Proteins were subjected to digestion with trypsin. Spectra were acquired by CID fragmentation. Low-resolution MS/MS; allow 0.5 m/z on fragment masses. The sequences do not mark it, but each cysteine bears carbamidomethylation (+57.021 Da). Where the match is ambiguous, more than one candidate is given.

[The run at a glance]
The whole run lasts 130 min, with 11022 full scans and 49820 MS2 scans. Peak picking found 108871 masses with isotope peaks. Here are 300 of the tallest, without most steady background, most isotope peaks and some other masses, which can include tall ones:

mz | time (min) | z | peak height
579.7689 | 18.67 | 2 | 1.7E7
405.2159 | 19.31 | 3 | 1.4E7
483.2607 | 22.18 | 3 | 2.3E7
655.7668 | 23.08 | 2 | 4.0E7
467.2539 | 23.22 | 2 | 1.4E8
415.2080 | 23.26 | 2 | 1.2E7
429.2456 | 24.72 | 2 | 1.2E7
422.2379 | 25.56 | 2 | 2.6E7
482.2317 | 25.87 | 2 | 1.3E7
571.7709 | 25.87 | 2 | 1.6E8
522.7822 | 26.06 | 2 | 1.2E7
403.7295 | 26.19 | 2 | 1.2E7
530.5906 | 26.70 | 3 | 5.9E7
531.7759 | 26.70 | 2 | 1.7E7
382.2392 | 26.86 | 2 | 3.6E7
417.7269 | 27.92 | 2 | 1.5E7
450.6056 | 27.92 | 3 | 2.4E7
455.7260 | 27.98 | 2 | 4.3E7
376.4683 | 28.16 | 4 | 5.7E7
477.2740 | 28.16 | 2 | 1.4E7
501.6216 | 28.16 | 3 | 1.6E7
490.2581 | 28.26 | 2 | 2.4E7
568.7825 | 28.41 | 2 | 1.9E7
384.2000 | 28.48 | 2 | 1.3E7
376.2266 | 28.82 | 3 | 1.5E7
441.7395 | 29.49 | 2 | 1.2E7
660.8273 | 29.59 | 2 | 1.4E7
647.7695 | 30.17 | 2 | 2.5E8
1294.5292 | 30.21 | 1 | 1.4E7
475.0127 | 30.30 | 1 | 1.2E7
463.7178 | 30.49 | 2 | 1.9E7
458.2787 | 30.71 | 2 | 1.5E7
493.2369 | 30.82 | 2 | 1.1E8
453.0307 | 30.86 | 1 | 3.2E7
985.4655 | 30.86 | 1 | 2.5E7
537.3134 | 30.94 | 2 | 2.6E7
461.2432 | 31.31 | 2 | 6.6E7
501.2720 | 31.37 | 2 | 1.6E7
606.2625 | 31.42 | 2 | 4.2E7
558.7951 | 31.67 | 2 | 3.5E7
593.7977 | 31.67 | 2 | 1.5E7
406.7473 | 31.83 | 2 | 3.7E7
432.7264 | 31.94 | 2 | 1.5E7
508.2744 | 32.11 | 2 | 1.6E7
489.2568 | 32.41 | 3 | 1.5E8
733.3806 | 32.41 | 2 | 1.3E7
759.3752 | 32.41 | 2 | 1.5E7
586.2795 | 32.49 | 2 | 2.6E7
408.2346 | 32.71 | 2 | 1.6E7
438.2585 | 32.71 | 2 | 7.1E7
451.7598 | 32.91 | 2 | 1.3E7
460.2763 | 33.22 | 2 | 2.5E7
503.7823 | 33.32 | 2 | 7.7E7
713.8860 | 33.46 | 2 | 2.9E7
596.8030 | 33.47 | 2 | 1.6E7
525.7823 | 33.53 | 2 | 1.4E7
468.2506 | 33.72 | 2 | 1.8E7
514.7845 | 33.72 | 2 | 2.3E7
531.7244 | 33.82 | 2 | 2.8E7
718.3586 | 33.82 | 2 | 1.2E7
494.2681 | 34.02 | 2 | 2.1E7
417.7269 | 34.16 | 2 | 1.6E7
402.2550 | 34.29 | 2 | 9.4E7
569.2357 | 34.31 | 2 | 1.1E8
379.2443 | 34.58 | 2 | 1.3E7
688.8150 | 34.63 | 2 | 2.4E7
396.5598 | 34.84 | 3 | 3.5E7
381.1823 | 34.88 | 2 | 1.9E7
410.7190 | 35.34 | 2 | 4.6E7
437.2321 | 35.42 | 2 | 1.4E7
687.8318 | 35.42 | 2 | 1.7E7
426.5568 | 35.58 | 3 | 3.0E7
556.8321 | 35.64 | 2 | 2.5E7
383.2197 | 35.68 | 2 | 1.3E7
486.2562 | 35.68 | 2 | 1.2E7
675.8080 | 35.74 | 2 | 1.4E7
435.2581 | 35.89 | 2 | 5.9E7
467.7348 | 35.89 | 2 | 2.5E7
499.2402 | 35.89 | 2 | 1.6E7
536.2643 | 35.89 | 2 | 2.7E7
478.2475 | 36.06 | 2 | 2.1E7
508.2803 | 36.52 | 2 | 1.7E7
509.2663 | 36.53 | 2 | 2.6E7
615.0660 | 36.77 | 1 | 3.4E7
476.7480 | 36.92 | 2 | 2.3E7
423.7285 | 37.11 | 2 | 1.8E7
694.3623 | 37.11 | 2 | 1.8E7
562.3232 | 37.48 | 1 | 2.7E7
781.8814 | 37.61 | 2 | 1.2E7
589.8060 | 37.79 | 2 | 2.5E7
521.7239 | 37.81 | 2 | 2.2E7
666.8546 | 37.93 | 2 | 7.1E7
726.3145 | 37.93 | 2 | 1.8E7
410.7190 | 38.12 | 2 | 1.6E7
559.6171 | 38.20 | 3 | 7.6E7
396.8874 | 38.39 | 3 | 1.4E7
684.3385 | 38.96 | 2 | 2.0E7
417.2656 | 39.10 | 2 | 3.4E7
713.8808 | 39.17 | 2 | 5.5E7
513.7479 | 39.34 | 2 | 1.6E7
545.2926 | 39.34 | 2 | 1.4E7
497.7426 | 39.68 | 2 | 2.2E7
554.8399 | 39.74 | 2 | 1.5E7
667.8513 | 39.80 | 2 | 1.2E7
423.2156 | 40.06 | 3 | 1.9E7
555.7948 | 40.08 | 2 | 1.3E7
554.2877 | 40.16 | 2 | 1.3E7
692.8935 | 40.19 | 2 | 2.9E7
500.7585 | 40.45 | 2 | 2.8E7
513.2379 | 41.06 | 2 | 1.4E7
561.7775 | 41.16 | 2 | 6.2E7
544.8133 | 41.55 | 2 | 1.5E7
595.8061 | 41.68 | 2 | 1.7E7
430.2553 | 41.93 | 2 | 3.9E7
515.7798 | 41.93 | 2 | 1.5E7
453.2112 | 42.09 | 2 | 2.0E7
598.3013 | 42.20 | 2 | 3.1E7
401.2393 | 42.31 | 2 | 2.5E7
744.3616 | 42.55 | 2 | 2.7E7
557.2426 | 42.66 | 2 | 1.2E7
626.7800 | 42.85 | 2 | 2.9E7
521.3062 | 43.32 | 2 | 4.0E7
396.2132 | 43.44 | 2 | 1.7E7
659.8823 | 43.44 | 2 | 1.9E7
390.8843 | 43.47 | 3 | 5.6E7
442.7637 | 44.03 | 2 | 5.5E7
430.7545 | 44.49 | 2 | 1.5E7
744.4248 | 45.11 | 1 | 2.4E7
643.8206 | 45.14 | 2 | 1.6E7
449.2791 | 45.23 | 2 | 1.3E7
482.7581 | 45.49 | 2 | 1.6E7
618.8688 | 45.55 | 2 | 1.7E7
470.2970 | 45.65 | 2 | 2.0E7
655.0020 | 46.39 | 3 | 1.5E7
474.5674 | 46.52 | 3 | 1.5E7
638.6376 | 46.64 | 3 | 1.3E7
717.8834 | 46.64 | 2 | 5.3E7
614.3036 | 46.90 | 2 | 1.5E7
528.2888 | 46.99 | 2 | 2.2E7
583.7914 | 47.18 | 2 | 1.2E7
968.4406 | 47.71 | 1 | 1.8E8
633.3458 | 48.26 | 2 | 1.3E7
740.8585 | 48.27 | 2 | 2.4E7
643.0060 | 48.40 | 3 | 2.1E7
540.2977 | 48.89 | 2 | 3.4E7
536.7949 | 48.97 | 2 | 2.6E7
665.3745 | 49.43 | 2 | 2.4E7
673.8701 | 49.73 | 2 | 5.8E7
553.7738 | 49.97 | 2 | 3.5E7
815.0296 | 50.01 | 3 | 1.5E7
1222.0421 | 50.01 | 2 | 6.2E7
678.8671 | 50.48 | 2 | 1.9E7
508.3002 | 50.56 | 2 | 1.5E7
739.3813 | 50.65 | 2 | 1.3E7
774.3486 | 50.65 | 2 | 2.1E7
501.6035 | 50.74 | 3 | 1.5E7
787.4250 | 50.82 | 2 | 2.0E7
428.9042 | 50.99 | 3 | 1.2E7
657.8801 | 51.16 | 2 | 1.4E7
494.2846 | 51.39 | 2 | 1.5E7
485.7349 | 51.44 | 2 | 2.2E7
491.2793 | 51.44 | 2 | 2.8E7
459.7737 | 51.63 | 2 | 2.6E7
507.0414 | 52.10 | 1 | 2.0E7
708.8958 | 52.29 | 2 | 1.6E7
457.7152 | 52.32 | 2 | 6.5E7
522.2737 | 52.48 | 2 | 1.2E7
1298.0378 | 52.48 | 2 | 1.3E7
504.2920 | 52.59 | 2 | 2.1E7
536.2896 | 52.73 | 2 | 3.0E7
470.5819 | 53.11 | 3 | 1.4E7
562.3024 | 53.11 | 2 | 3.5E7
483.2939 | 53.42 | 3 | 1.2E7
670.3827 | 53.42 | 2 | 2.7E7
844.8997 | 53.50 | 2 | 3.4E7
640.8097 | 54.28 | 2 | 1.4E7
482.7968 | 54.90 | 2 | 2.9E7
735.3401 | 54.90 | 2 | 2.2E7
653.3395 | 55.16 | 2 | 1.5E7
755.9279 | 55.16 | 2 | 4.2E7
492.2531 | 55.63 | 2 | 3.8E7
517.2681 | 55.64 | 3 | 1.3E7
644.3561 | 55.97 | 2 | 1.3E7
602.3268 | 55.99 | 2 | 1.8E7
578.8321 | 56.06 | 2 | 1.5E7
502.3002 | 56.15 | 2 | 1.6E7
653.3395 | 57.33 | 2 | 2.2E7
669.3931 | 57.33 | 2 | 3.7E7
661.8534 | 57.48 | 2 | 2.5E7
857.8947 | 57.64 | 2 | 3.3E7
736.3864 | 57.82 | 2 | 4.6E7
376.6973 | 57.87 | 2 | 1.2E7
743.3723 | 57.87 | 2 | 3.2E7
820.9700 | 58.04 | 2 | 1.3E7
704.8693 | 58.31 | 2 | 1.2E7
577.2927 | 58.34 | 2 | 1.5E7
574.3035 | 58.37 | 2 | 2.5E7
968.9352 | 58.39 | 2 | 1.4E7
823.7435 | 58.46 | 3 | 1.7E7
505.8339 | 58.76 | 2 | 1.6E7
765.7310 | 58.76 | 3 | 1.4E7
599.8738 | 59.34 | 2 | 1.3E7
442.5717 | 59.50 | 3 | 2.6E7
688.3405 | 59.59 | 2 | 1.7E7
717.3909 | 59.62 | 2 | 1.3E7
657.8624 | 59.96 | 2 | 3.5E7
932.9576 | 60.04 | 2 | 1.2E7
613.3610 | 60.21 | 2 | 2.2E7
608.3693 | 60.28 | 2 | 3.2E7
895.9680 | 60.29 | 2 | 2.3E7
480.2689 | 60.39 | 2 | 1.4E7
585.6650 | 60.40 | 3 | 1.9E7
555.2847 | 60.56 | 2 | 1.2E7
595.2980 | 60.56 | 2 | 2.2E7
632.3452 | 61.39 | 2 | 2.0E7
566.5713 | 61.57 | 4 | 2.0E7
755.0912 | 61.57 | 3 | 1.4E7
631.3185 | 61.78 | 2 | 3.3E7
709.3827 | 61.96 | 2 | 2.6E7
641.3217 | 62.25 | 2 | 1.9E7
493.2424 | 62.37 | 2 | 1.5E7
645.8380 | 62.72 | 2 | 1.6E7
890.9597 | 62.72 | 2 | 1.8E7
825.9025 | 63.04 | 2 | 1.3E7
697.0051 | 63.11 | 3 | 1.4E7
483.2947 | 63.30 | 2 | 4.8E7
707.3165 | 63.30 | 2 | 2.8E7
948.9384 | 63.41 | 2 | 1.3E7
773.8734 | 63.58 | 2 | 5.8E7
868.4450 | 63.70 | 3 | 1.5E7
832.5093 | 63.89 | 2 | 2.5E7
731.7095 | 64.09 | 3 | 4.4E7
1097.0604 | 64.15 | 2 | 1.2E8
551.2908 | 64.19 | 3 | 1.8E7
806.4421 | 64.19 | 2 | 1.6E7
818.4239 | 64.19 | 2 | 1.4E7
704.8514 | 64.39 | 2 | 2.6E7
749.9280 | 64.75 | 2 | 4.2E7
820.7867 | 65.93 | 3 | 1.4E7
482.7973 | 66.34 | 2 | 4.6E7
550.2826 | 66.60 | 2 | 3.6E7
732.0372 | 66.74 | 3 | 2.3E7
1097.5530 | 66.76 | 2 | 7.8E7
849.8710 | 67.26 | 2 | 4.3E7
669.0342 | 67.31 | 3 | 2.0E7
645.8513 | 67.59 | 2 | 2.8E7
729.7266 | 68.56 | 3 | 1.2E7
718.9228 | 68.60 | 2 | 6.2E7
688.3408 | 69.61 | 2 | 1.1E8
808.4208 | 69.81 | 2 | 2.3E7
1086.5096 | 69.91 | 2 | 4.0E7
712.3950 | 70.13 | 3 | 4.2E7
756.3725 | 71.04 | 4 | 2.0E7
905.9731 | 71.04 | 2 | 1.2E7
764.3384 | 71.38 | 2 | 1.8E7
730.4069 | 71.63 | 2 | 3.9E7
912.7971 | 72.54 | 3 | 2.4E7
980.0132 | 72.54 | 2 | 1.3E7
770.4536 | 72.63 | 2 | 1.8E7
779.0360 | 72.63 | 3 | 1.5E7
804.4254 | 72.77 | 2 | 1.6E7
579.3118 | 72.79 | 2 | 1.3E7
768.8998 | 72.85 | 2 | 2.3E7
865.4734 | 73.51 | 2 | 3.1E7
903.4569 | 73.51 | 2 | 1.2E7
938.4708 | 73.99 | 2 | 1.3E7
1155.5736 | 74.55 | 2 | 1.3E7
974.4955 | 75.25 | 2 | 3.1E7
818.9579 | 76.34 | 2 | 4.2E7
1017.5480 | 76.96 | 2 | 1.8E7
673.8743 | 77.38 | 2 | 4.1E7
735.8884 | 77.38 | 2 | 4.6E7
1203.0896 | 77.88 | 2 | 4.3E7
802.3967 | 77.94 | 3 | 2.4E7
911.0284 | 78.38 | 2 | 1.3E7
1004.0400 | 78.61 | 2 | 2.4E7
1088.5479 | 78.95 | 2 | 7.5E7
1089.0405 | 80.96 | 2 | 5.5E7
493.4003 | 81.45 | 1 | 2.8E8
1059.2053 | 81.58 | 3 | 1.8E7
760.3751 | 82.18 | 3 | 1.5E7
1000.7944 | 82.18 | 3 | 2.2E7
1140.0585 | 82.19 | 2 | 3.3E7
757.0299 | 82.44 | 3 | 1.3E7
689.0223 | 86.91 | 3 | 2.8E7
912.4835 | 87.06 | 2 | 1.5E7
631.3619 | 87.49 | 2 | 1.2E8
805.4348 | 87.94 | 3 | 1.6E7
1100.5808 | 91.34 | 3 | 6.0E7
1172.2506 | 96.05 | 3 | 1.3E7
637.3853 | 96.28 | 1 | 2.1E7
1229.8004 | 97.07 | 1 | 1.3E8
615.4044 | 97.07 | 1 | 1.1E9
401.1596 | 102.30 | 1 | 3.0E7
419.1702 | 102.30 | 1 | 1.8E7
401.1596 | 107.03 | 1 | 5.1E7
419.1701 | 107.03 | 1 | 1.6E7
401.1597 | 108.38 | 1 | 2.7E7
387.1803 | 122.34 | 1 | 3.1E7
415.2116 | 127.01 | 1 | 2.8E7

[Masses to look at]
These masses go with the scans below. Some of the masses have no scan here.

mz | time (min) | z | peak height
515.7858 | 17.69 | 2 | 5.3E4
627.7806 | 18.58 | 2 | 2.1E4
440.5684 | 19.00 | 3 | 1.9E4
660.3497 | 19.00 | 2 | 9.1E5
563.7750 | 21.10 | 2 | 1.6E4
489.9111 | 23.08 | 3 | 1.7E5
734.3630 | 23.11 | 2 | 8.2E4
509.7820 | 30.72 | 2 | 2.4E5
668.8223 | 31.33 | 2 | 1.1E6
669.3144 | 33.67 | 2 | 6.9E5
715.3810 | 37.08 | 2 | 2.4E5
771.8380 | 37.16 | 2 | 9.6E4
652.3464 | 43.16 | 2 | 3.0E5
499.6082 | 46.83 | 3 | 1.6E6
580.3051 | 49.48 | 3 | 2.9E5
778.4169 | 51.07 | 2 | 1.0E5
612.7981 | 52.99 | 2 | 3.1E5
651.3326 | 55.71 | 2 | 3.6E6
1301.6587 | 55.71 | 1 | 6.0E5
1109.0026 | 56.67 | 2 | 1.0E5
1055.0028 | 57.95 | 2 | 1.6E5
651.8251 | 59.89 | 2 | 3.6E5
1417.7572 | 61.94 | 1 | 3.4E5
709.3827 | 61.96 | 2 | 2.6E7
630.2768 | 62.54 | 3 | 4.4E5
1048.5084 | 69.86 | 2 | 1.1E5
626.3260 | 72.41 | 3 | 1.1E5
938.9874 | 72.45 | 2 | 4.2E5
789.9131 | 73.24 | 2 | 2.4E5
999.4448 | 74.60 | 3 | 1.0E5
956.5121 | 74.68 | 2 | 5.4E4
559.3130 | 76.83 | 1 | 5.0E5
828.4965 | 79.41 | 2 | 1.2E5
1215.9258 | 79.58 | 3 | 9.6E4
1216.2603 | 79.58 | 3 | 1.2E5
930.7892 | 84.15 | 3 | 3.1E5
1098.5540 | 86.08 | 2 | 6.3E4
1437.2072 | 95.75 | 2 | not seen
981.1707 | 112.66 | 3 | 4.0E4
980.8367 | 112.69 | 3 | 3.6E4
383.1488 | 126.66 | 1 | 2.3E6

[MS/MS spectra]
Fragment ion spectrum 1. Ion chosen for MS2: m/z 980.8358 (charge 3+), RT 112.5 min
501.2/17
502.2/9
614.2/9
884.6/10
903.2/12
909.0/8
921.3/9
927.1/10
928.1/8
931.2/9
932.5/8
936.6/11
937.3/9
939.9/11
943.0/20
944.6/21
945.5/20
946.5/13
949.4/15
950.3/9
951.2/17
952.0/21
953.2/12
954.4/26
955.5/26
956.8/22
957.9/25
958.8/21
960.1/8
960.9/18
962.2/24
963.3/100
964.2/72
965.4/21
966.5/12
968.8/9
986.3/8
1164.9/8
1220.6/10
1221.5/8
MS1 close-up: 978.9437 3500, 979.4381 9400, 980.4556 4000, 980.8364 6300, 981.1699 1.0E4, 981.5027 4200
Candidate peptides:
1) DLLLEMLTQTYATANDFGSEILPSAVK	uncertain, 60%
Fragment ions: 501.2 is y5, 614.2 is y6, 1220.6 is b22^2, 962.2 is b17-H2O^2

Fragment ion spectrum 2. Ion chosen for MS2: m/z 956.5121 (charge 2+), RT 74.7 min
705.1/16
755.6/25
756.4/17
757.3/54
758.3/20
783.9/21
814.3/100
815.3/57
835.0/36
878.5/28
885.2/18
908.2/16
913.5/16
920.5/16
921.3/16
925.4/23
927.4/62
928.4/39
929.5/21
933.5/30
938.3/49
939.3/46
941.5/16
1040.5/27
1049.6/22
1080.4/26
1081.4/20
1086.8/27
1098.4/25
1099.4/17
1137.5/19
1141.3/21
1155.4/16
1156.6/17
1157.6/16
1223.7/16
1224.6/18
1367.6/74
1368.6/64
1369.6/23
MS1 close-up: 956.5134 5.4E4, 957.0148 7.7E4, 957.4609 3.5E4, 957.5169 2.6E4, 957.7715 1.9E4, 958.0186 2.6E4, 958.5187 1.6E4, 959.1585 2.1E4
Candidate peptides:
1) VGSGPFPTEILGPSGDLLR	probable, 90%
Fragment ions: 757.3 is y7, 814.3 is y8, 927.4 is y9, 1040.5 is y10, 1367.6 is y13, 835.0 is y16^2, 878.5 is y17^2, 1098.4 is b11, 1155.4 is b12, 1137.5 is b12-H2O, 758.3 is y7 M+1, 815.3 is y8 M+1, 928.4 is y9 M+1, 1099.4 is b11 M+1, 1368.6 is y13 M+1

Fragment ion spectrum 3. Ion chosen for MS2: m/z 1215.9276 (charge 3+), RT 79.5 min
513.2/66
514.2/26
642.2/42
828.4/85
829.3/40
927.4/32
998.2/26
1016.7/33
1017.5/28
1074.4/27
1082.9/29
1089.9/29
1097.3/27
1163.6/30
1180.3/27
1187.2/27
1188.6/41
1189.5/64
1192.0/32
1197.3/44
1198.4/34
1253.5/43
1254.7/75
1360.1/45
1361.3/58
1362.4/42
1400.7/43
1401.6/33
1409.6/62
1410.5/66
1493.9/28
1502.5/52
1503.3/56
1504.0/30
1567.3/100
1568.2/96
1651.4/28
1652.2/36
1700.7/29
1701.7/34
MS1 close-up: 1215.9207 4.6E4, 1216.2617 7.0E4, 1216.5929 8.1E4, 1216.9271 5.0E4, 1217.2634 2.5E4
Candidate peptides:
1) HALPSGEGANYGVDINTGGIADSFNNFVWEPAVVK	probable, 90%
Fragment ions: 513.2 is y5, 642.2 is y6, 828.4 is y7, 927.4 is y8, 1188.6 is y10, 1082.9 is y20^2, 1197.3 is y22^2, 1097.3 is b11, 1253.5 is b13, 998.2 is b21^2, 1360.1 is b27^2, 1409.6 is b28^2, 1502.5 is b29^2, 1567.3 is b30^2, 1651.4 is b32^2, 1700.7 is b33^2, 1089.9 is b23-H2O^2, 1163.6 is b24-H2O^2, 1400.7 is b28-H2O^2, 1493.9 is b29-H2O^2, 514.2 is y5 M+1, 829.3 is y7 M+1

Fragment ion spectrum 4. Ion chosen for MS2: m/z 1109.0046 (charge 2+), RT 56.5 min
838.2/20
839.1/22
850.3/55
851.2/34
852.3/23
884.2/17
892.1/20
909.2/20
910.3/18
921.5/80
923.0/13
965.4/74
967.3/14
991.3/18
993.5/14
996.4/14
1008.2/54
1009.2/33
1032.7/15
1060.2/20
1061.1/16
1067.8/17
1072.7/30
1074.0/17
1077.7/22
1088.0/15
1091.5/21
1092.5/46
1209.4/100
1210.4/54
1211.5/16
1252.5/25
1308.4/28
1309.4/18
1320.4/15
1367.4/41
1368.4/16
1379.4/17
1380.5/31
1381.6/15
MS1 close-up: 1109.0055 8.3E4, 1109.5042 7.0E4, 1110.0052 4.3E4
Candidate peptides:
1) AAEYFQQAVDEDPSNELYK	probable, 90%
Fragment ions: 850.3 is y7, 965.4 is y8, 1209.4 is y10, 1308.4 is y11, 1379.4 is y12, 838.2 is b7, 909.2 is b8, 1008.2 is b9, 1252.5 is b11, 1367.4 is b12, 991.3 is b9-NH3, 851.2 is y7 M+1, 1009.2 is b9 M+1, 1210.4 is y10 M+1, 1309.4 is y11 M+1, 1368.4 is b12 M+1

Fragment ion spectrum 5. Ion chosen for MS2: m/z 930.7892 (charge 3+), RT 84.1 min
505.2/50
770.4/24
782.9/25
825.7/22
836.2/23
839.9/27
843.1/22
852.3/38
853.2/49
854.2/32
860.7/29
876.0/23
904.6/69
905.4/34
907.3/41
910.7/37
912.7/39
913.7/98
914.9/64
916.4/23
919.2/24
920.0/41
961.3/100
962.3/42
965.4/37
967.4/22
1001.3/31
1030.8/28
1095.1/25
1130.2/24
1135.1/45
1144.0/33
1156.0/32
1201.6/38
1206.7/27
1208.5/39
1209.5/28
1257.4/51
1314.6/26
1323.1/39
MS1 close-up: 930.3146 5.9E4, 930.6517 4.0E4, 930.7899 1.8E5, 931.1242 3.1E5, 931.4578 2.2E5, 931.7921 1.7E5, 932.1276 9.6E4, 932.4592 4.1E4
Candidate peptides:
1) LKDAQNTFAMLTTFNEIDMTNLMK	probable, 85%
Fragment ions: 505.2 is y4, 852.3 is y7, 965.4 is y8, 1208.5 is y10, 836.2 is y14^2, 913.7 is b16^2, 1144.0 is b20^2, 1257.4 is b22^2, 770.4 is y13-H2O^2, 782.9 is b14-H2O^2, 839.9 is b15-H2O^2, 1209.5 is y10 M+1

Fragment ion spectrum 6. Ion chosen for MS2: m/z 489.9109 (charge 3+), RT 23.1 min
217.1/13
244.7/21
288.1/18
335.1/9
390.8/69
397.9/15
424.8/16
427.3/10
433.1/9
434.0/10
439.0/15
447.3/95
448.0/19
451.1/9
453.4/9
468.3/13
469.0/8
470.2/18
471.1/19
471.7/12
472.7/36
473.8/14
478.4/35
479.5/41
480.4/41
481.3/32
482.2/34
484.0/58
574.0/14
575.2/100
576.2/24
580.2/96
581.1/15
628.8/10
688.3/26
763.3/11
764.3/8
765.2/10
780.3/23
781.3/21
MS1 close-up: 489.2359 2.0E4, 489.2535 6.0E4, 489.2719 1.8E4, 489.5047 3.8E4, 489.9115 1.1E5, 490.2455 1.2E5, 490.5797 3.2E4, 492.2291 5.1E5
Candidate peptides:
1) HAIESNQLSPTDR	secure, 99%
Fragment ions: 244.7 is y4^2, 575.2 is y5, 288.1 is y5^2, 688.3 is y6, 574.0 is y10^2, 451.1 is b4, 780.3 is b7, 390.8 is b7^2, 447.3 is b8^2, 470.2 is y4-H2O, 471.1 is y4-NH3, 433.1 is b4-H2O, 484.0 is p-H2O^3, 576.2 is y5 M+1

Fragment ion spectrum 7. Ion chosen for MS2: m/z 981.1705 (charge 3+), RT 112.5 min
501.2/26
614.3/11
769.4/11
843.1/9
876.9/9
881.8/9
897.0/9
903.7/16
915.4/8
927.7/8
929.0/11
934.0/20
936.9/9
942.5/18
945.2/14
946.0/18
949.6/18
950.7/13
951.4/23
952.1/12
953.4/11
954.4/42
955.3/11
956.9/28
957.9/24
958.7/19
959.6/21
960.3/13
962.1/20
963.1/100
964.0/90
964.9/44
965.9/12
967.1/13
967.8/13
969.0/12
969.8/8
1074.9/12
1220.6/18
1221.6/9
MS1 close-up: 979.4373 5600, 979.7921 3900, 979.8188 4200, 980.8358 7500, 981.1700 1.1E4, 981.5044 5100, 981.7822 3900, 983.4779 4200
Candidate peptides:
1) DLLLEMLTQTYATANDFGSEILPSAVK as its M+1 isotope	uncertain, 60%
Fragment ions: 501.2 is y5, 614.3 is y6, 942.5 is y18^2, 1220.6 is b22^2, 962.1 is b17-H2O^2

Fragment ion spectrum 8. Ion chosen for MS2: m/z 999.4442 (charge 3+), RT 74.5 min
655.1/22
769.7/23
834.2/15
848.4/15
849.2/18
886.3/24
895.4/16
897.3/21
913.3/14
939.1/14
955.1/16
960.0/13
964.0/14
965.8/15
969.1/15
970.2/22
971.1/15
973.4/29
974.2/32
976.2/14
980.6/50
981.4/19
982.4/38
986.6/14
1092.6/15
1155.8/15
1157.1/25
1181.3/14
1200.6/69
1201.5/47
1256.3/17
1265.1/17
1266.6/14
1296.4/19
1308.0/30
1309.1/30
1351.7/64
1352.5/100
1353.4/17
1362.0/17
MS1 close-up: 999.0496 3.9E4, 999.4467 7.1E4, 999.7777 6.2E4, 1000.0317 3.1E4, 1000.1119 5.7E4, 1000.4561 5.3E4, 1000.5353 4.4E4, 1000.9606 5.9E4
Candidate peptides:
1) FFSSQSENDMISLDEYVEN(+0.98)MKPEQK	uncertain, 50%
2) FFSSQSENDMISLDEYVENMKPEQ(+0.98)K	outside chance, 20%
3) FFSSQSEN(+0.98)DMISLDEYVENMKPEQK	outside chance, 15%
The doubt is over which residue is modified.
Fragment ions, assuming the first: 1266.6 is y10, 1092.6 is y18^2, 1157.1 is y19^2, 1200.6 is y20^2, 1308.0 is y22^2, 1351.7 is y23^2, 1362.0 is b23^2, 969.1 is y16-H2O^2, 1352.5 is b23-H2O^2

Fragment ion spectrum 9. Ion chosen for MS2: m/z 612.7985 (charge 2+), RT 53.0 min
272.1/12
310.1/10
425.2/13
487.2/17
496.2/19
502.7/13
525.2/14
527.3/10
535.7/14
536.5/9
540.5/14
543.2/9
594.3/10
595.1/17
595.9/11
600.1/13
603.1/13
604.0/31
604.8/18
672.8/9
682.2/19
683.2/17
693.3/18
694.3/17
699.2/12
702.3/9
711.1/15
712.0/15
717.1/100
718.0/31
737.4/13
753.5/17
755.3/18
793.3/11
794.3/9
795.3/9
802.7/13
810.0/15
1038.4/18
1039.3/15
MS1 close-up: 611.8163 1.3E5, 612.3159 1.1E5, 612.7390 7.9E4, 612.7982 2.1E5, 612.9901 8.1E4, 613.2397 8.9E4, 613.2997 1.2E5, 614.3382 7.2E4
Candidate peptides:
1) SVDQLWADYK	secure, 99%
Fragment ions: 310.1 is y2, 425.2 is y3, 496.2 is y4, 682.2 is y5, 795.3 is y6, 1038.4 is y8, 543.2 is b5, 525.2 is b5-H2O, 604.0 is p-H2O^2

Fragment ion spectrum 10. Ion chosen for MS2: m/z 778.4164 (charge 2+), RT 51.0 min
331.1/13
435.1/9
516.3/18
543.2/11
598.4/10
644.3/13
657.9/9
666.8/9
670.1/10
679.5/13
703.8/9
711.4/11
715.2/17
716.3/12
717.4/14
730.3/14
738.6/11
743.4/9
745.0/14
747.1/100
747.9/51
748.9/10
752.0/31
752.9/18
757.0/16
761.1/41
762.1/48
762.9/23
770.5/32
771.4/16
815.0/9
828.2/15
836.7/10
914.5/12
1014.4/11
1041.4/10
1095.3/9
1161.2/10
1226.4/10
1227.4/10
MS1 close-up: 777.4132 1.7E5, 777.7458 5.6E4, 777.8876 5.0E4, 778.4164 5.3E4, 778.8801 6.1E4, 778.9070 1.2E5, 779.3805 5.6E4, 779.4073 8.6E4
Candidate peptides: unassigned

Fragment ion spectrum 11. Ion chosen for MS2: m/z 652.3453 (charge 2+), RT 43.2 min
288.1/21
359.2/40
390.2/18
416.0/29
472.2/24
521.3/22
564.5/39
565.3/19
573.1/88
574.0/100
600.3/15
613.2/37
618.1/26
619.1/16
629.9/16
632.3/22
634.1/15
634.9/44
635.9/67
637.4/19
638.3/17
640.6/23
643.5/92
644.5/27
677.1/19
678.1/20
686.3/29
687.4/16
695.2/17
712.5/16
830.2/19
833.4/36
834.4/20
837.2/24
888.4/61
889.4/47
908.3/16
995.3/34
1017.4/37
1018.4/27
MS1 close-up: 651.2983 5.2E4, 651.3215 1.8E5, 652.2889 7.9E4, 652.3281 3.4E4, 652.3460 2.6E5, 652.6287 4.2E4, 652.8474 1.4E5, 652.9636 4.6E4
Candidate peptides:
1) SAQEN(+0.98)SITLAIR	favoured, 70%
Fragment ions: 288.1 is y2, 359.2 is y3, 472.2 is y4, 686.3 is y6, 888.4 is y8, 1017.4 is y9, 416.0 is b4, 618.1 is b6, 573.1 is y5 or y10^2, 643.5 is p-H2O^2, 687.4 is y6 M+1, 1018.4 is y9 M+1

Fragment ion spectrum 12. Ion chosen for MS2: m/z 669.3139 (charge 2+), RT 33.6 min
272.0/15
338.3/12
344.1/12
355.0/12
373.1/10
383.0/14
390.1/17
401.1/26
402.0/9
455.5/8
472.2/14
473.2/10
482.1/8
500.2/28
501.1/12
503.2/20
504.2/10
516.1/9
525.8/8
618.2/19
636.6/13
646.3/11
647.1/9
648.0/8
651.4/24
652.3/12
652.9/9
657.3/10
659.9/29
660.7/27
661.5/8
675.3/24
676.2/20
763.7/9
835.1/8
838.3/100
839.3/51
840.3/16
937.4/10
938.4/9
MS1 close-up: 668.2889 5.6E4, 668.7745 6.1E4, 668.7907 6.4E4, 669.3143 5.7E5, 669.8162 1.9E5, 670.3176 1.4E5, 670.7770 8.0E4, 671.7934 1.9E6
Candidate peptides:
1) VGDEVYGN(+0.98)INEK	probable, 90%
2) VGDEVYGNIN(+0.98)EK	outside chance, 5%
The doubt is over which residue is modified.
Fragment ions, assuming the first: 390.1 is y3, 503.2 is y4, 618.2 is y5, 675.3 is y6, 338.3 is y6^2, 838.3 is y7, 937.4 is y8, 272.0 is b3, 401.1 is b4, 500.2 is b5, 383.0 is b4-H2O, 482.1 is b5-H2O, 472.2 is a5, 373.1 is a4 or y3-NH3, 402.0 is b4 M+1, 501.1 is b5 M+1, 839.3 is y7 M+1

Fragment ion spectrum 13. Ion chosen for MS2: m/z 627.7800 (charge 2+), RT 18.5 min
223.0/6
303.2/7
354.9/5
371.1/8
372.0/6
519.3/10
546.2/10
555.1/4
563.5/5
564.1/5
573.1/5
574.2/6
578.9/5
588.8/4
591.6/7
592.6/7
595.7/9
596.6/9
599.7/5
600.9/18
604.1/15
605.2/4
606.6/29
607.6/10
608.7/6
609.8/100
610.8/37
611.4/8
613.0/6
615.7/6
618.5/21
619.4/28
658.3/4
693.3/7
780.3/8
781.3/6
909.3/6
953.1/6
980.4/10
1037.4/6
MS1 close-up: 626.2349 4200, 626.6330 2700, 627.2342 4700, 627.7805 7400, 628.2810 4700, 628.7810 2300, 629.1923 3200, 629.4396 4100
Candidate peptides:
1) GCGAESFGADRK	secure, 99%
Fragment ions: 303.2 is y2, 546.2 is y5, 693.3 is y6, 780.3 is y7, 909.3 is y8, 980.4 is y9, 1037.4 is y10, 519.3 is y10^2, 618.5 is p-H2O^2, 619.4 is p-NH3^2

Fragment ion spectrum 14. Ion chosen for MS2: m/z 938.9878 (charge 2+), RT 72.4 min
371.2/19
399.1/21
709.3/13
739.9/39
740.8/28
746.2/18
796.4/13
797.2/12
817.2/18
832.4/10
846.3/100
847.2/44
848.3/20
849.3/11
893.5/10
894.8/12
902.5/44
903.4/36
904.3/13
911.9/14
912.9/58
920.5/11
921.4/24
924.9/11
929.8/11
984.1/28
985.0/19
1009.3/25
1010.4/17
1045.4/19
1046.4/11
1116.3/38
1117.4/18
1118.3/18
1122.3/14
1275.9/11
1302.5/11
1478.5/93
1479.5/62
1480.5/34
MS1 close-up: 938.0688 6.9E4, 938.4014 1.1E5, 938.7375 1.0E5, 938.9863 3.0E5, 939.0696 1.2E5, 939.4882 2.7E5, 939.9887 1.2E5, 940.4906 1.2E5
Candidate peptides:
1) LGSAVFSVADLADDAAQVK	probable, 90%
Fragment ions: 746.2 is y7, 817.2 is y8, 1045.4 is y10, 1116.3 is y11, 1302.5 is y13, 832.4 is b9, 929.8 is p-H2O^2, 1046.4 is y10 M+1, 1117.4 is y11 M+1

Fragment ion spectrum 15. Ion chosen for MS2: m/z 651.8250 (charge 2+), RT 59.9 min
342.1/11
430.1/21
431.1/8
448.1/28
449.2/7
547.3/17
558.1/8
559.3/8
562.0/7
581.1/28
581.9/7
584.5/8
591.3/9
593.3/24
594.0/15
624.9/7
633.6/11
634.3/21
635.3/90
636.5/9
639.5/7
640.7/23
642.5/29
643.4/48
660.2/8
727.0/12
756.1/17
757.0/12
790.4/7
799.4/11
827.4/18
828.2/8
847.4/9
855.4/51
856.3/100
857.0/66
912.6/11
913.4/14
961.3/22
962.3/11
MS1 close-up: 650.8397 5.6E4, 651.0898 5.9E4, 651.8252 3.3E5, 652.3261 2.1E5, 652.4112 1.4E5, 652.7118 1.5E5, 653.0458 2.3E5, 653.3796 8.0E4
Candidate peptides:
1) ELVN(+0.98)GELVDNTV	favoured, 65%
Fragment ions: 448.1 is y4, 547.3 is y5, 660.2 is y6, 961.3 is y9, 342.1 is b3, 855.4 is b8, 430.1 is y4-H2O, 431.1 is y4-H2O M+1, 449.2 is y4 M+1, 962.3 is y9 M+1

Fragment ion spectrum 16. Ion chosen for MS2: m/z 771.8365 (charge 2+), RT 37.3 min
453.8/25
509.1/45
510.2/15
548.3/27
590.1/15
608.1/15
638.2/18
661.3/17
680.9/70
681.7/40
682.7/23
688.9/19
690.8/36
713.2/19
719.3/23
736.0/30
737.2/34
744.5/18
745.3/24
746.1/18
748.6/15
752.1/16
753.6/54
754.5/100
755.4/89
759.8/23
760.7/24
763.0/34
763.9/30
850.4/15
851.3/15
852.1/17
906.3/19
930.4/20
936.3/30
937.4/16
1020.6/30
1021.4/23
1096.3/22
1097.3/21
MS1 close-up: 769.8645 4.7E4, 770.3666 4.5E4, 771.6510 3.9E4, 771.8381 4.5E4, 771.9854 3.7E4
Candidate peptides:
1) YPDACGSMLTQSGR	probable, 90%
Fragment ions: 548.3 is y5, 661.3 is y6, 936.3 is y9, 690.8 is y13^2, 1096.3 is y10 or b10, 763.0 is p-H2O^2, 937.4 is y9 M+1

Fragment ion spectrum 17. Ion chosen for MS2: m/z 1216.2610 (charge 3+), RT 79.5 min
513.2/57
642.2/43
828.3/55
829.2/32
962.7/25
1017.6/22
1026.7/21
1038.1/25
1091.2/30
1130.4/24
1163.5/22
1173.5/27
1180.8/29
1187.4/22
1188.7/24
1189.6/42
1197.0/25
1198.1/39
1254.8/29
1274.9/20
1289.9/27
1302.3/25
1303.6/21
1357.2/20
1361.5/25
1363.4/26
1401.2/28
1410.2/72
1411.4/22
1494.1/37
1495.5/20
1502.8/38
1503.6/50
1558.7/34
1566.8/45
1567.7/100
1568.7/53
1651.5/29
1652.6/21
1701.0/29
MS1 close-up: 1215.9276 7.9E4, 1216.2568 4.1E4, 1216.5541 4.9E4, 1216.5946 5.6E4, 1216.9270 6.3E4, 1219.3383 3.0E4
Candidate peptides:
1) HALPSGEGANYGVDINTGGIADSFNNFVWEPAVVK as its M+1 isotope	outside chance, 30%
2) HALPSGEGANYGVDINTGGIADSFN(+0.98)NFVWEPAVVK	outside chance, 25%
3) HALPSGEGANYGVDINTGGIADSFNN(+0.98)FVWEPAVVK	outside chance, 20%
4) HALPSGEGAN(+0.98)YGVDINTGGIADSFNNFVWEPAVVK	outside chance, 5%
Fragment ions, assuming the first: 513.2 is y5, 642.2 is y6, 828.3 is y7, 1197.0 is y22^2, 1274.9 is y24^2, 1357.2 is y25^2, 962.7 is b20^2, 1502.8 is b29^2, 1567.7 is b30^2, 1701.0 is b33^2, 1130.4 is y21-H2O^2, 1163.5 is b24-H2O^2, 1651.5 is b32^2 or y14, 829.2 is y7 M+1

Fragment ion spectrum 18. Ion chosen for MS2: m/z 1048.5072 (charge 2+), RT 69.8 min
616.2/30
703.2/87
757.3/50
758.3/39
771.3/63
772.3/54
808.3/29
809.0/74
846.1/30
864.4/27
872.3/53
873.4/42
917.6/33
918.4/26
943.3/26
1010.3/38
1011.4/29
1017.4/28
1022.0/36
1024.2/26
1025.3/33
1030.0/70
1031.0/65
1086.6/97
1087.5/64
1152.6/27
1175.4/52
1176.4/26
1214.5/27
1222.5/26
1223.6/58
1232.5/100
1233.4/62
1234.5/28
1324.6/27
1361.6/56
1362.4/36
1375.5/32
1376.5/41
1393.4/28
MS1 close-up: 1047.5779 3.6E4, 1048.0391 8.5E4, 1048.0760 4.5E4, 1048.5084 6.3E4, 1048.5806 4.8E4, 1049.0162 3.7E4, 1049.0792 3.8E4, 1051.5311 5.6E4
Candidate peptides:
1) YTLDEIEGPFEVSPDGTVK	probable, 90%
Fragment ions: 616.2 is y6, 703.2 is y7, 1175.4 is y11, 1232.5 is y12, 1361.6 is y13, 864.4 is b7, 1393.4 is b12, 1214.5 is y12-H2O, 1375.5 is b12-H2O, 1176.4 is y11 M+1, 1233.4 is y12 M+1, 1362.4 is y13 M+1

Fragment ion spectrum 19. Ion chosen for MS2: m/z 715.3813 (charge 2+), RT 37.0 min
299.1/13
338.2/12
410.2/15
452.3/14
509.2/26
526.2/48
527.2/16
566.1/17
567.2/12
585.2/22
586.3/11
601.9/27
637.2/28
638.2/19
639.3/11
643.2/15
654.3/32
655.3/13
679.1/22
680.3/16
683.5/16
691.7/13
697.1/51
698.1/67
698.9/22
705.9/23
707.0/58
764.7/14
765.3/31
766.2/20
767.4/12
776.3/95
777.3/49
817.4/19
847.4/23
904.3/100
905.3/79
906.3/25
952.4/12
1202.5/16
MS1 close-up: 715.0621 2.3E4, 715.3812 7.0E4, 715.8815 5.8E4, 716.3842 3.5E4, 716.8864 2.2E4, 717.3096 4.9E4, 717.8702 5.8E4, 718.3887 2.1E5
Candidate peptides:
1) VQANIGAPQVNYR	secure, 99%
Fragment ions: 338.2 is y2, 452.3 is y3, 679.1 is y5, 776.3 is y6, 847.4 is y7, 904.3 is y8, 1202.5 is y11, 601.9 is y11^2, 299.1 is b3, 526.2 is b5, 654.3 is b7, 637.2 is b7-NH3, 509.2 is b5-NH3 or y9^2, 566.1 is b6-NH3 or y10^2, 527.2 is b5 M+1, 655.3 is b7 M+1, 777.3 is y6 M+1

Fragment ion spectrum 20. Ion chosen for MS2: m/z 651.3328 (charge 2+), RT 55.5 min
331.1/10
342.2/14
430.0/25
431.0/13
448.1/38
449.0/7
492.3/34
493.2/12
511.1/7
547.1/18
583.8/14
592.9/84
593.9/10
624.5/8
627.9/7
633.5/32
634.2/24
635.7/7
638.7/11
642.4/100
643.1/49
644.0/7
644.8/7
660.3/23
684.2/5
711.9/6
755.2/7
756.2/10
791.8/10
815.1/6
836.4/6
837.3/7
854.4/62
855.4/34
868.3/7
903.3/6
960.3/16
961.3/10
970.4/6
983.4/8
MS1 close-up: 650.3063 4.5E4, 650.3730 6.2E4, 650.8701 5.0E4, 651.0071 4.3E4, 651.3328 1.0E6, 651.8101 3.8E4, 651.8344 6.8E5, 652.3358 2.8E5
Candidate peptides:
1) ELVNGELVDNTV	probable, 90%
Fragment ions: 448.1 is y4, 547.1 is y5, 660.3 is y6, 960.3 is y9, 342.2 is b3, 755.2 is b7, 854.4 is b8, 430.0 is y4-H2O, 836.4 is b8-H2O, 837.3 is b8-NH3, 642.4 is p-H2O^2, 643.1 is p-NH3^2, 449.0 is y4 M+1, 855.4 is b8 M+1, 961.3 is y9 M+1

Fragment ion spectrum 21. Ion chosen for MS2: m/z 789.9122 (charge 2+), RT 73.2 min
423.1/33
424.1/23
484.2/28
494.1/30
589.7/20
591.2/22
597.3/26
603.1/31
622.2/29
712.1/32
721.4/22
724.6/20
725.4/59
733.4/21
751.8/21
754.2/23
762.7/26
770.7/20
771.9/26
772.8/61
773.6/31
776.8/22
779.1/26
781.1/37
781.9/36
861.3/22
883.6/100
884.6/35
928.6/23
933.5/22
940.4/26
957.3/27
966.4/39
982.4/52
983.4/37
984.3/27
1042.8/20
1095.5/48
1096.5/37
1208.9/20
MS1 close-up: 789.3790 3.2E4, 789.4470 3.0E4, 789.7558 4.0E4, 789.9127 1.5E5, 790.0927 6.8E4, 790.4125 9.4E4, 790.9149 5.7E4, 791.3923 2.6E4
Candidate peptides:
1) GVDVILDNMGAAYLK	secure, 99%
Fragment ions: 423.1 is y3, 494.1 is y4, 622.2 is y6, 982.4 is y9, 1095.5 is y10, 484.2 is b5, 597.3 is b6, 957.3 is b9, 940.4 is b9-NH3, 712.1 is y13^2 or b7, 781.1 is p-H2O^2, 983.4 is y9 M+1, 1096.5 is y10 M+1

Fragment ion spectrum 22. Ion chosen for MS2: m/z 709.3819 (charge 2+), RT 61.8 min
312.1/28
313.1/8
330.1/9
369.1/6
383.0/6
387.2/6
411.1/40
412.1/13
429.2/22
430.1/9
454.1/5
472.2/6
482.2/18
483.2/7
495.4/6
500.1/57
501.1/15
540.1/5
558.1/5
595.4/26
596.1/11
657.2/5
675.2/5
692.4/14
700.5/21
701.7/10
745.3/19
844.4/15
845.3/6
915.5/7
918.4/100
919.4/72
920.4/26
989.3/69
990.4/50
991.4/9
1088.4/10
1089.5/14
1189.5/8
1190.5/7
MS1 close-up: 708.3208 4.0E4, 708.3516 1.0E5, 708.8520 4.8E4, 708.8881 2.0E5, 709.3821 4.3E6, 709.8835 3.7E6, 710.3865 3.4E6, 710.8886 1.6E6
Candidate peptides:
1) DITVAPGEEIVFK	secure, 98%
Fragment ions: 918.4 is y8, 989.3 is y9, 495.4 is y9^2, 1088.4 is y10, 1189.5 is y11, 595.4 is y11^2, 330.1 is b3, 429.2 is b4, 500.1 is b5, 312.1 is b3-H2O, 482.2 is b5-H2O, 472.2 is a5, 411.1 is b4-H2O or y7^2, 700.5 is p-H2O^2, 430.1 is b4 M+1, 483.2 is b5-H2O M+1, 501.1 is b5 M+1, 919.4 is y8 M+1, 990.4 is y9 M+1, 1190.5 is y11 M+1

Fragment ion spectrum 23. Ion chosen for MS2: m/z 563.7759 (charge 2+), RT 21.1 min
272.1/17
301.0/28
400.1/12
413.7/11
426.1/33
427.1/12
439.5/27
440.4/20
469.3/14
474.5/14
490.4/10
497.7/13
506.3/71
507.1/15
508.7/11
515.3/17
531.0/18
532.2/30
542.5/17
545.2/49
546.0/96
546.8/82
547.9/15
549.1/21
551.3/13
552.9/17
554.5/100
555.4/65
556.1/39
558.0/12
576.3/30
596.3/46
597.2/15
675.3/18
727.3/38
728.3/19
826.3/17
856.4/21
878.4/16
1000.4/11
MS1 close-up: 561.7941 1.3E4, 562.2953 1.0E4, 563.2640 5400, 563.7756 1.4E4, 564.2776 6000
Candidate peptides:
1) DGQVMGIHNR	secure, 99%
Fragment ions: 426.1 is y3, 596.3 is y5, 727.3 is y6, 826.3 is y7, 413.7 is y7^2, 506.3 is y9^2, 301.0 is b3, 400.1 is b4, 531.0 is b5, 272.1 is y2-NH3, 554.5 is p-H2O^2, 427.1 is y3 M+1, 597.2 is y5 M+1, 728.3 is y6 M+1

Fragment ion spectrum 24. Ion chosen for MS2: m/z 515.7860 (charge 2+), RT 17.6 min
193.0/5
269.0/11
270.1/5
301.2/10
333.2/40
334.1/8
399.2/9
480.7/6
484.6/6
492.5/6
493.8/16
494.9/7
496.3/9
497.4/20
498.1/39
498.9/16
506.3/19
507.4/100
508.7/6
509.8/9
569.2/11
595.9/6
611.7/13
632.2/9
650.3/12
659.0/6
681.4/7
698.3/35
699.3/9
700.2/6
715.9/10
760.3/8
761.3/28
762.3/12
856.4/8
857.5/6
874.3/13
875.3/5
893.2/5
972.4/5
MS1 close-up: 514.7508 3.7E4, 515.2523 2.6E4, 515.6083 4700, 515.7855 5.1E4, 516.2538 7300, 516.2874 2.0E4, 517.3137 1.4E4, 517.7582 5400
Candidate peptides:
1) RLEAVETGR	secure, 99%
Fragment ions: 333.2 is y3, 632.2 is y6, 761.3 is y7, 874.3 is y8, 270.1 is b2, 399.2 is b3, 569.2 is b5, 698.3 is b6, 681.4 is b6-NH3, 699.3 is b6 M+1, 762.3 is y7 M+1, 875.3 is y8 M+1

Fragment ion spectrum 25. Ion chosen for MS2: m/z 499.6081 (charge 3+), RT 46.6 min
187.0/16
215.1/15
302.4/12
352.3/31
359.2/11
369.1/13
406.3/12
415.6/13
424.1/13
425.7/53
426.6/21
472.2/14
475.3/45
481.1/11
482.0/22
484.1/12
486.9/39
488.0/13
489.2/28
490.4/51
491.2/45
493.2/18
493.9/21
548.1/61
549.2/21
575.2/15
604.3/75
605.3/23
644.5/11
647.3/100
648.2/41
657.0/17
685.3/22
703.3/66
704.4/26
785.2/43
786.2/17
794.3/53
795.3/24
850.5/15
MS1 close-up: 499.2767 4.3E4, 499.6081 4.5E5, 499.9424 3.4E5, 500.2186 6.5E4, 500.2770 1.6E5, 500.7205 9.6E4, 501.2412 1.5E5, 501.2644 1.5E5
Candidate peptides:
1) RFEDVFVDTLKK	probable, 90%
Fragment ions: 489.2 is y4, 604.3 is y5, 703.3 is y6, 352.3 is y6^2, 850.5 is y7, 425.7 is y7^2, 475.3 is y8^2, 548.1 is b4, 647.3 is b5, 794.3 is b6, 472.2 is y4-NH3, 685.3 is y6-H2O, 549.2 is b4 M+1, 605.3 is y5 M+1, 648.2 is b5 M+1, 704.4 is y6 M+1, 795.3 is b6 M+1

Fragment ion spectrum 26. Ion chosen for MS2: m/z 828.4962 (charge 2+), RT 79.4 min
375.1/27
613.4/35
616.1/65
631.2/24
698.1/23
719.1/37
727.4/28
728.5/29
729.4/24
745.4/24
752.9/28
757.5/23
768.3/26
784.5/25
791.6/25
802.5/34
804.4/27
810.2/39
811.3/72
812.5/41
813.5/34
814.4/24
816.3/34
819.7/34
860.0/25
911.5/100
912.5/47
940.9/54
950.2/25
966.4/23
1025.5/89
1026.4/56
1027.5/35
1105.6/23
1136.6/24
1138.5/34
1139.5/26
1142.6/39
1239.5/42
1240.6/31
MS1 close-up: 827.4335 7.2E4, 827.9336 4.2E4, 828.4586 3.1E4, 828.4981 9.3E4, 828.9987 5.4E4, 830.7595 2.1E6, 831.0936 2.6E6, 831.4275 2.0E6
Candidate peptides:
1) VFGLTINPVVLQSIR	secure, 99%
Fragment ions: 375.1 is y3, 616.1 is y5, 911.5 is y8, 1025.5 is y9, 1138.5 is y10, 1239.5 is y11, 631.2 is b6, 745.4 is b7, 727.4 is b7-H2O, 1136.6 is b11-NH3, 819.7 is p-H2O^2, 912.5 is y8 M+1, 1026.4 is y9 M+1, 1139.5 is y10 M+1, 1240.6 is y11 M+1

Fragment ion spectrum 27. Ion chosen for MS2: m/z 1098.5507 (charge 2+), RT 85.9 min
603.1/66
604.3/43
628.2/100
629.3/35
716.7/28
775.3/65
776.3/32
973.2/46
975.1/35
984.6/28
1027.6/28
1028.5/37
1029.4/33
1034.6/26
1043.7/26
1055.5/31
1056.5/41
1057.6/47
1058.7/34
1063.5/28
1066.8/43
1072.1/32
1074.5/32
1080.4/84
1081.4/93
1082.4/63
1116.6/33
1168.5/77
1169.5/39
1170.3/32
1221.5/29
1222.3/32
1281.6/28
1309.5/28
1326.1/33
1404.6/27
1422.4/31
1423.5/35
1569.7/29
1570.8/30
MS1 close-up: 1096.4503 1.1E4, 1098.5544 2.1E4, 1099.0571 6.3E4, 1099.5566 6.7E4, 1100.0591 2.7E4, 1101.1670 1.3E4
Candidate peptides:
1) LDMADLAANLPAAAAALSPEDR	uncertain, 60%
Fragment ions: 603.1 is y5, 1168.5 is y12, 1281.6 is y13, 984.6 is y20^2, 1028.5 is b10, 1169.5 is y12 M+1

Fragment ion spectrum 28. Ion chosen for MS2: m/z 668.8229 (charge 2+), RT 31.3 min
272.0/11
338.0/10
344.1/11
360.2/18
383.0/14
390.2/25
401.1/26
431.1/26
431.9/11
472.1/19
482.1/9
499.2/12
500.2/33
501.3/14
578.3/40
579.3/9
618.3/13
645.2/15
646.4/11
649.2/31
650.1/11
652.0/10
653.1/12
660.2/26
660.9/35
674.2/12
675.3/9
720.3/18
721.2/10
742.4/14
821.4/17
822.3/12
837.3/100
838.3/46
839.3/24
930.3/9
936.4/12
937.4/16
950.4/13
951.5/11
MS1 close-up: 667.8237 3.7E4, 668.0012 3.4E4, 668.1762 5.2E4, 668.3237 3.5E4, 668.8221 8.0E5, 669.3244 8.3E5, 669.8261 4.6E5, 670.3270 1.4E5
Relative to scan 12, this peptide measures about 0.98 Da lighter. Recurring here: that scan's b3, b4, b5 and y3.
Candidate peptides:
1) VGDEVYGNINEK	secure, 99%
Fragment ions: 390.2 is y3, 674.2 is y6, 837.3 is y7, 936.4 is y8, 272.0 is b3, 401.1 is b4, 500.2 is b5, 720.3 is b7, 383.0 is b4-H2O, 482.1 is b5-H2O, 645.2 is b6-H2O, 930.3 is b9-NH3, 472.1 is a5, 501.3 is b5 M+1, 721.2 is b7 M+1, 838.3 is y7 M+1

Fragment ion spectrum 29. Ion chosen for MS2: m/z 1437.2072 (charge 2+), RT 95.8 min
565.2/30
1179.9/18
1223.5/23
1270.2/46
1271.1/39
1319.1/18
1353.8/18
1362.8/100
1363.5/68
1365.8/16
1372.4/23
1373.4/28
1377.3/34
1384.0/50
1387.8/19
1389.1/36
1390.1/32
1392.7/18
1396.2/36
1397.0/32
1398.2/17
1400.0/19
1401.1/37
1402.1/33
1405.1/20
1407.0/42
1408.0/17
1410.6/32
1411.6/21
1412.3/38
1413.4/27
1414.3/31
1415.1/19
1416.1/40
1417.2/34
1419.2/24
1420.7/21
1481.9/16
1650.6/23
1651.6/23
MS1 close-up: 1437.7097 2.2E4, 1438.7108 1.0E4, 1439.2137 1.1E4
Candidate peptides:
1) TVPPAVPGIMFLSGGQSEEEATLNLNAM	outside chance, 30%
Fragment ions: 1650.6 is y16, 565.2 is b6, 1223.5 is b12, 1651.6 is y16 M+1

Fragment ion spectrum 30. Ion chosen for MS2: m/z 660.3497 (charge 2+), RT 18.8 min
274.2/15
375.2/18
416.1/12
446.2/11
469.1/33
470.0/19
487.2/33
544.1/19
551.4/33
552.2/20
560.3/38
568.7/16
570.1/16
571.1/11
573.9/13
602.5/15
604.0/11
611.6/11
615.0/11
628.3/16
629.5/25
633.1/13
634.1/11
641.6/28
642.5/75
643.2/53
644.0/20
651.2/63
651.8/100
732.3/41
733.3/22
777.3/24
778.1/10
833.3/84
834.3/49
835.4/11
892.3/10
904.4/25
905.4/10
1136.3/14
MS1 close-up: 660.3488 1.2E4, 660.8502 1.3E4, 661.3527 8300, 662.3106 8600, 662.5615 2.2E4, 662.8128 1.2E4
Candidate peptides:
1) VTNTATGTQATVR	secure, 99%
Fragment ions: 274.2 is y2, 375.2 is y3, 446.2 is y4, 732.3 is y7, 833.3 is y8, 904.4 is y9, 560.3 is y11^2, 416.1 is b4, 487.2 is b5, 551.4 is y11-H2O^2, 469.1 is b5-H2O, 628.3 is b7-NH3, 651.2 is p-H2O^2, 733.3 is y7 M+1, 834.3 is y8 M+1, 905.4 is y9 M+1

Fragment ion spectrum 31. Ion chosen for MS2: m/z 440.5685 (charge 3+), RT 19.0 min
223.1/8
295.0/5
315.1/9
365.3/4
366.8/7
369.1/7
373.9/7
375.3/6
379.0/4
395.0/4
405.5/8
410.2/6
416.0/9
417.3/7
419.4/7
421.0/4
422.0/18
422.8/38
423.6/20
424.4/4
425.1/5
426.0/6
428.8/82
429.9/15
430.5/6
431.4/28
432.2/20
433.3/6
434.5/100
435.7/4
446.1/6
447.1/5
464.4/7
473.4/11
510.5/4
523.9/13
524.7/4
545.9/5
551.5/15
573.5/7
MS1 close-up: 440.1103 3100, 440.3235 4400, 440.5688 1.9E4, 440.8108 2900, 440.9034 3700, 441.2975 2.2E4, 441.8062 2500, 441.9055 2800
The same neutral mass as scan 30, at another charge and at about the same time. Shared peaks include that scan's b4, y3 and y4.
Candidate peptides:
1) VTNTATGTQATVR	secure, 98%
Fragment ions: 375.3 is y3, 446.1 is y4, 315.1 is b3, 416.0 is b4, 473.4 is b10^2, 523.9 is b11^2, 428.8 is b9-H2O^2, 434.5 is p-H2O^3

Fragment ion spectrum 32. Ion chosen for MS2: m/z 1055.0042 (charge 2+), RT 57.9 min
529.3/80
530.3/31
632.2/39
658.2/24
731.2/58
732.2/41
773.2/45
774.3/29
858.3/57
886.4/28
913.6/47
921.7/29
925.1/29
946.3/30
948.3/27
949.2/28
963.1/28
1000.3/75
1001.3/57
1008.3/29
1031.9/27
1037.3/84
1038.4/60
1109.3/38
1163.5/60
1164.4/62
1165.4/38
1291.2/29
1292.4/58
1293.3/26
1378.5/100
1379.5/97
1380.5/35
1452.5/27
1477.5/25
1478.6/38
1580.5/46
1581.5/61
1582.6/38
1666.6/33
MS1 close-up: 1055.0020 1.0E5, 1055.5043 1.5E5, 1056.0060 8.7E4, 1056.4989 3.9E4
Candidate peptides:
1) IAVCGMVSQYNLDEPEGVK	secure, 99%
Fragment ions: 529.3 is y5, 658.2 is y6, 773.2 is y7, 886.4 is y8, 1000.3 is y9, 1163.5 is y10, 1291.2 is y11, 1378.5 is y12, 1477.5 is y13, 913.6 is y16^2, 963.1 is y17^2, 632.2 is b6, 731.2 is b7, 946.3 is b9, 1109.3 is b10, 1580.5 is b14, 530.3 is y5 M+1, 774.3 is y7 M+1, 1001.3 is y9 M+1, 1379.5 is y12 M+1

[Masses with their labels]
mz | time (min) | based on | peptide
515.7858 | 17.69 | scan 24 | RLEAVETGR
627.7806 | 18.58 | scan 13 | GCGAESFGADRK
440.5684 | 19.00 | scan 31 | VTNTATGTQATVR
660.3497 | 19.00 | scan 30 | VTNTATGTQATVR
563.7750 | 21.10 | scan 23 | DGQVMGIHNR
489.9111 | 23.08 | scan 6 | HAIESNQLSPTDR
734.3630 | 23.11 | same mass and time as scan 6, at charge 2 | HAIESNQLSPTDR
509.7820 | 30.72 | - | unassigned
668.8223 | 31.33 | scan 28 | VGDEVYGNINEK
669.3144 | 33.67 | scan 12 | VGDEVYGN(+0.98)INEK (site uncertain)
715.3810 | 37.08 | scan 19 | VQANIGAPQVNYR
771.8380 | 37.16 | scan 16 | YPDACGSMLTQSGR
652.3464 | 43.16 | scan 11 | SAQEN(+0.98)SITLAIR (uncertain)
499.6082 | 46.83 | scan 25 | RFEDVFVDTLKK
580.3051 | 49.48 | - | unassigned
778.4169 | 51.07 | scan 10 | unassigned
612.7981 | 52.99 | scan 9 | SVDQLWADYK
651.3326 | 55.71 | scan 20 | ELVNGELVDNTV
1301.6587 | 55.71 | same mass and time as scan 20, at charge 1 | ELVNGELVDNTV
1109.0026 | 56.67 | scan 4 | AAEYFQQAVDEDPSNELYK
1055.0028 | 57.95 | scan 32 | IAVCGMVSQYNLDEPEGVK
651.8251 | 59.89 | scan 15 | ELVN(+0.98)GELVDNTV (uncertain)
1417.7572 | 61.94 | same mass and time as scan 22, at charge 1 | DITVAPGEEIVFK
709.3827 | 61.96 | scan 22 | DITVAPGEEIVFK
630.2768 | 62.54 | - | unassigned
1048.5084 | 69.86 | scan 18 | YTLDEIEGPFEVSPDGTVK
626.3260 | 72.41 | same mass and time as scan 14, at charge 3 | LGSAVFSVADLADDAAQVK
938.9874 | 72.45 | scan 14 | LGSAVFSVADLADDAAQVK
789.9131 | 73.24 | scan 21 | GVDVILDNMGAAYLK
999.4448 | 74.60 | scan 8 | FFSSQSENDMISLDEYVEN(+0.98)MKPEQK (site uncertain)
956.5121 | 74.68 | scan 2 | VGSGPFPTEILGPSGDLLR
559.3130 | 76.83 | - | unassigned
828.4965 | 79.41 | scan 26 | VFGLTINPVVLQSIR
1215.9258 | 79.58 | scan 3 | HALPSGEGANYGVDINTGGIADSFNNFVWEPAVVK
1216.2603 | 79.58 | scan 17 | HALPSGEGANYGVDINTGGIADSFNNFVWEPAVVK as its M+1 isotope (only a guess)
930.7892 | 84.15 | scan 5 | LKDAQNTFAMLTTFNEIDMTNLMK
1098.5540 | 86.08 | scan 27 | LDMADLAANLPAAAAALSPEDR (uncertain)
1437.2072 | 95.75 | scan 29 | TVPPAVPGIMFLSGGQSEEEATLNLNAM (only a guess)
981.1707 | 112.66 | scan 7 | DLLLEMLTQTYATANDFGSEILPSAVK as its M+1 isotope (uncertain)
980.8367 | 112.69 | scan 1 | DLLLEMLTQTYATANDFGSEILPSAVK (uncertain)
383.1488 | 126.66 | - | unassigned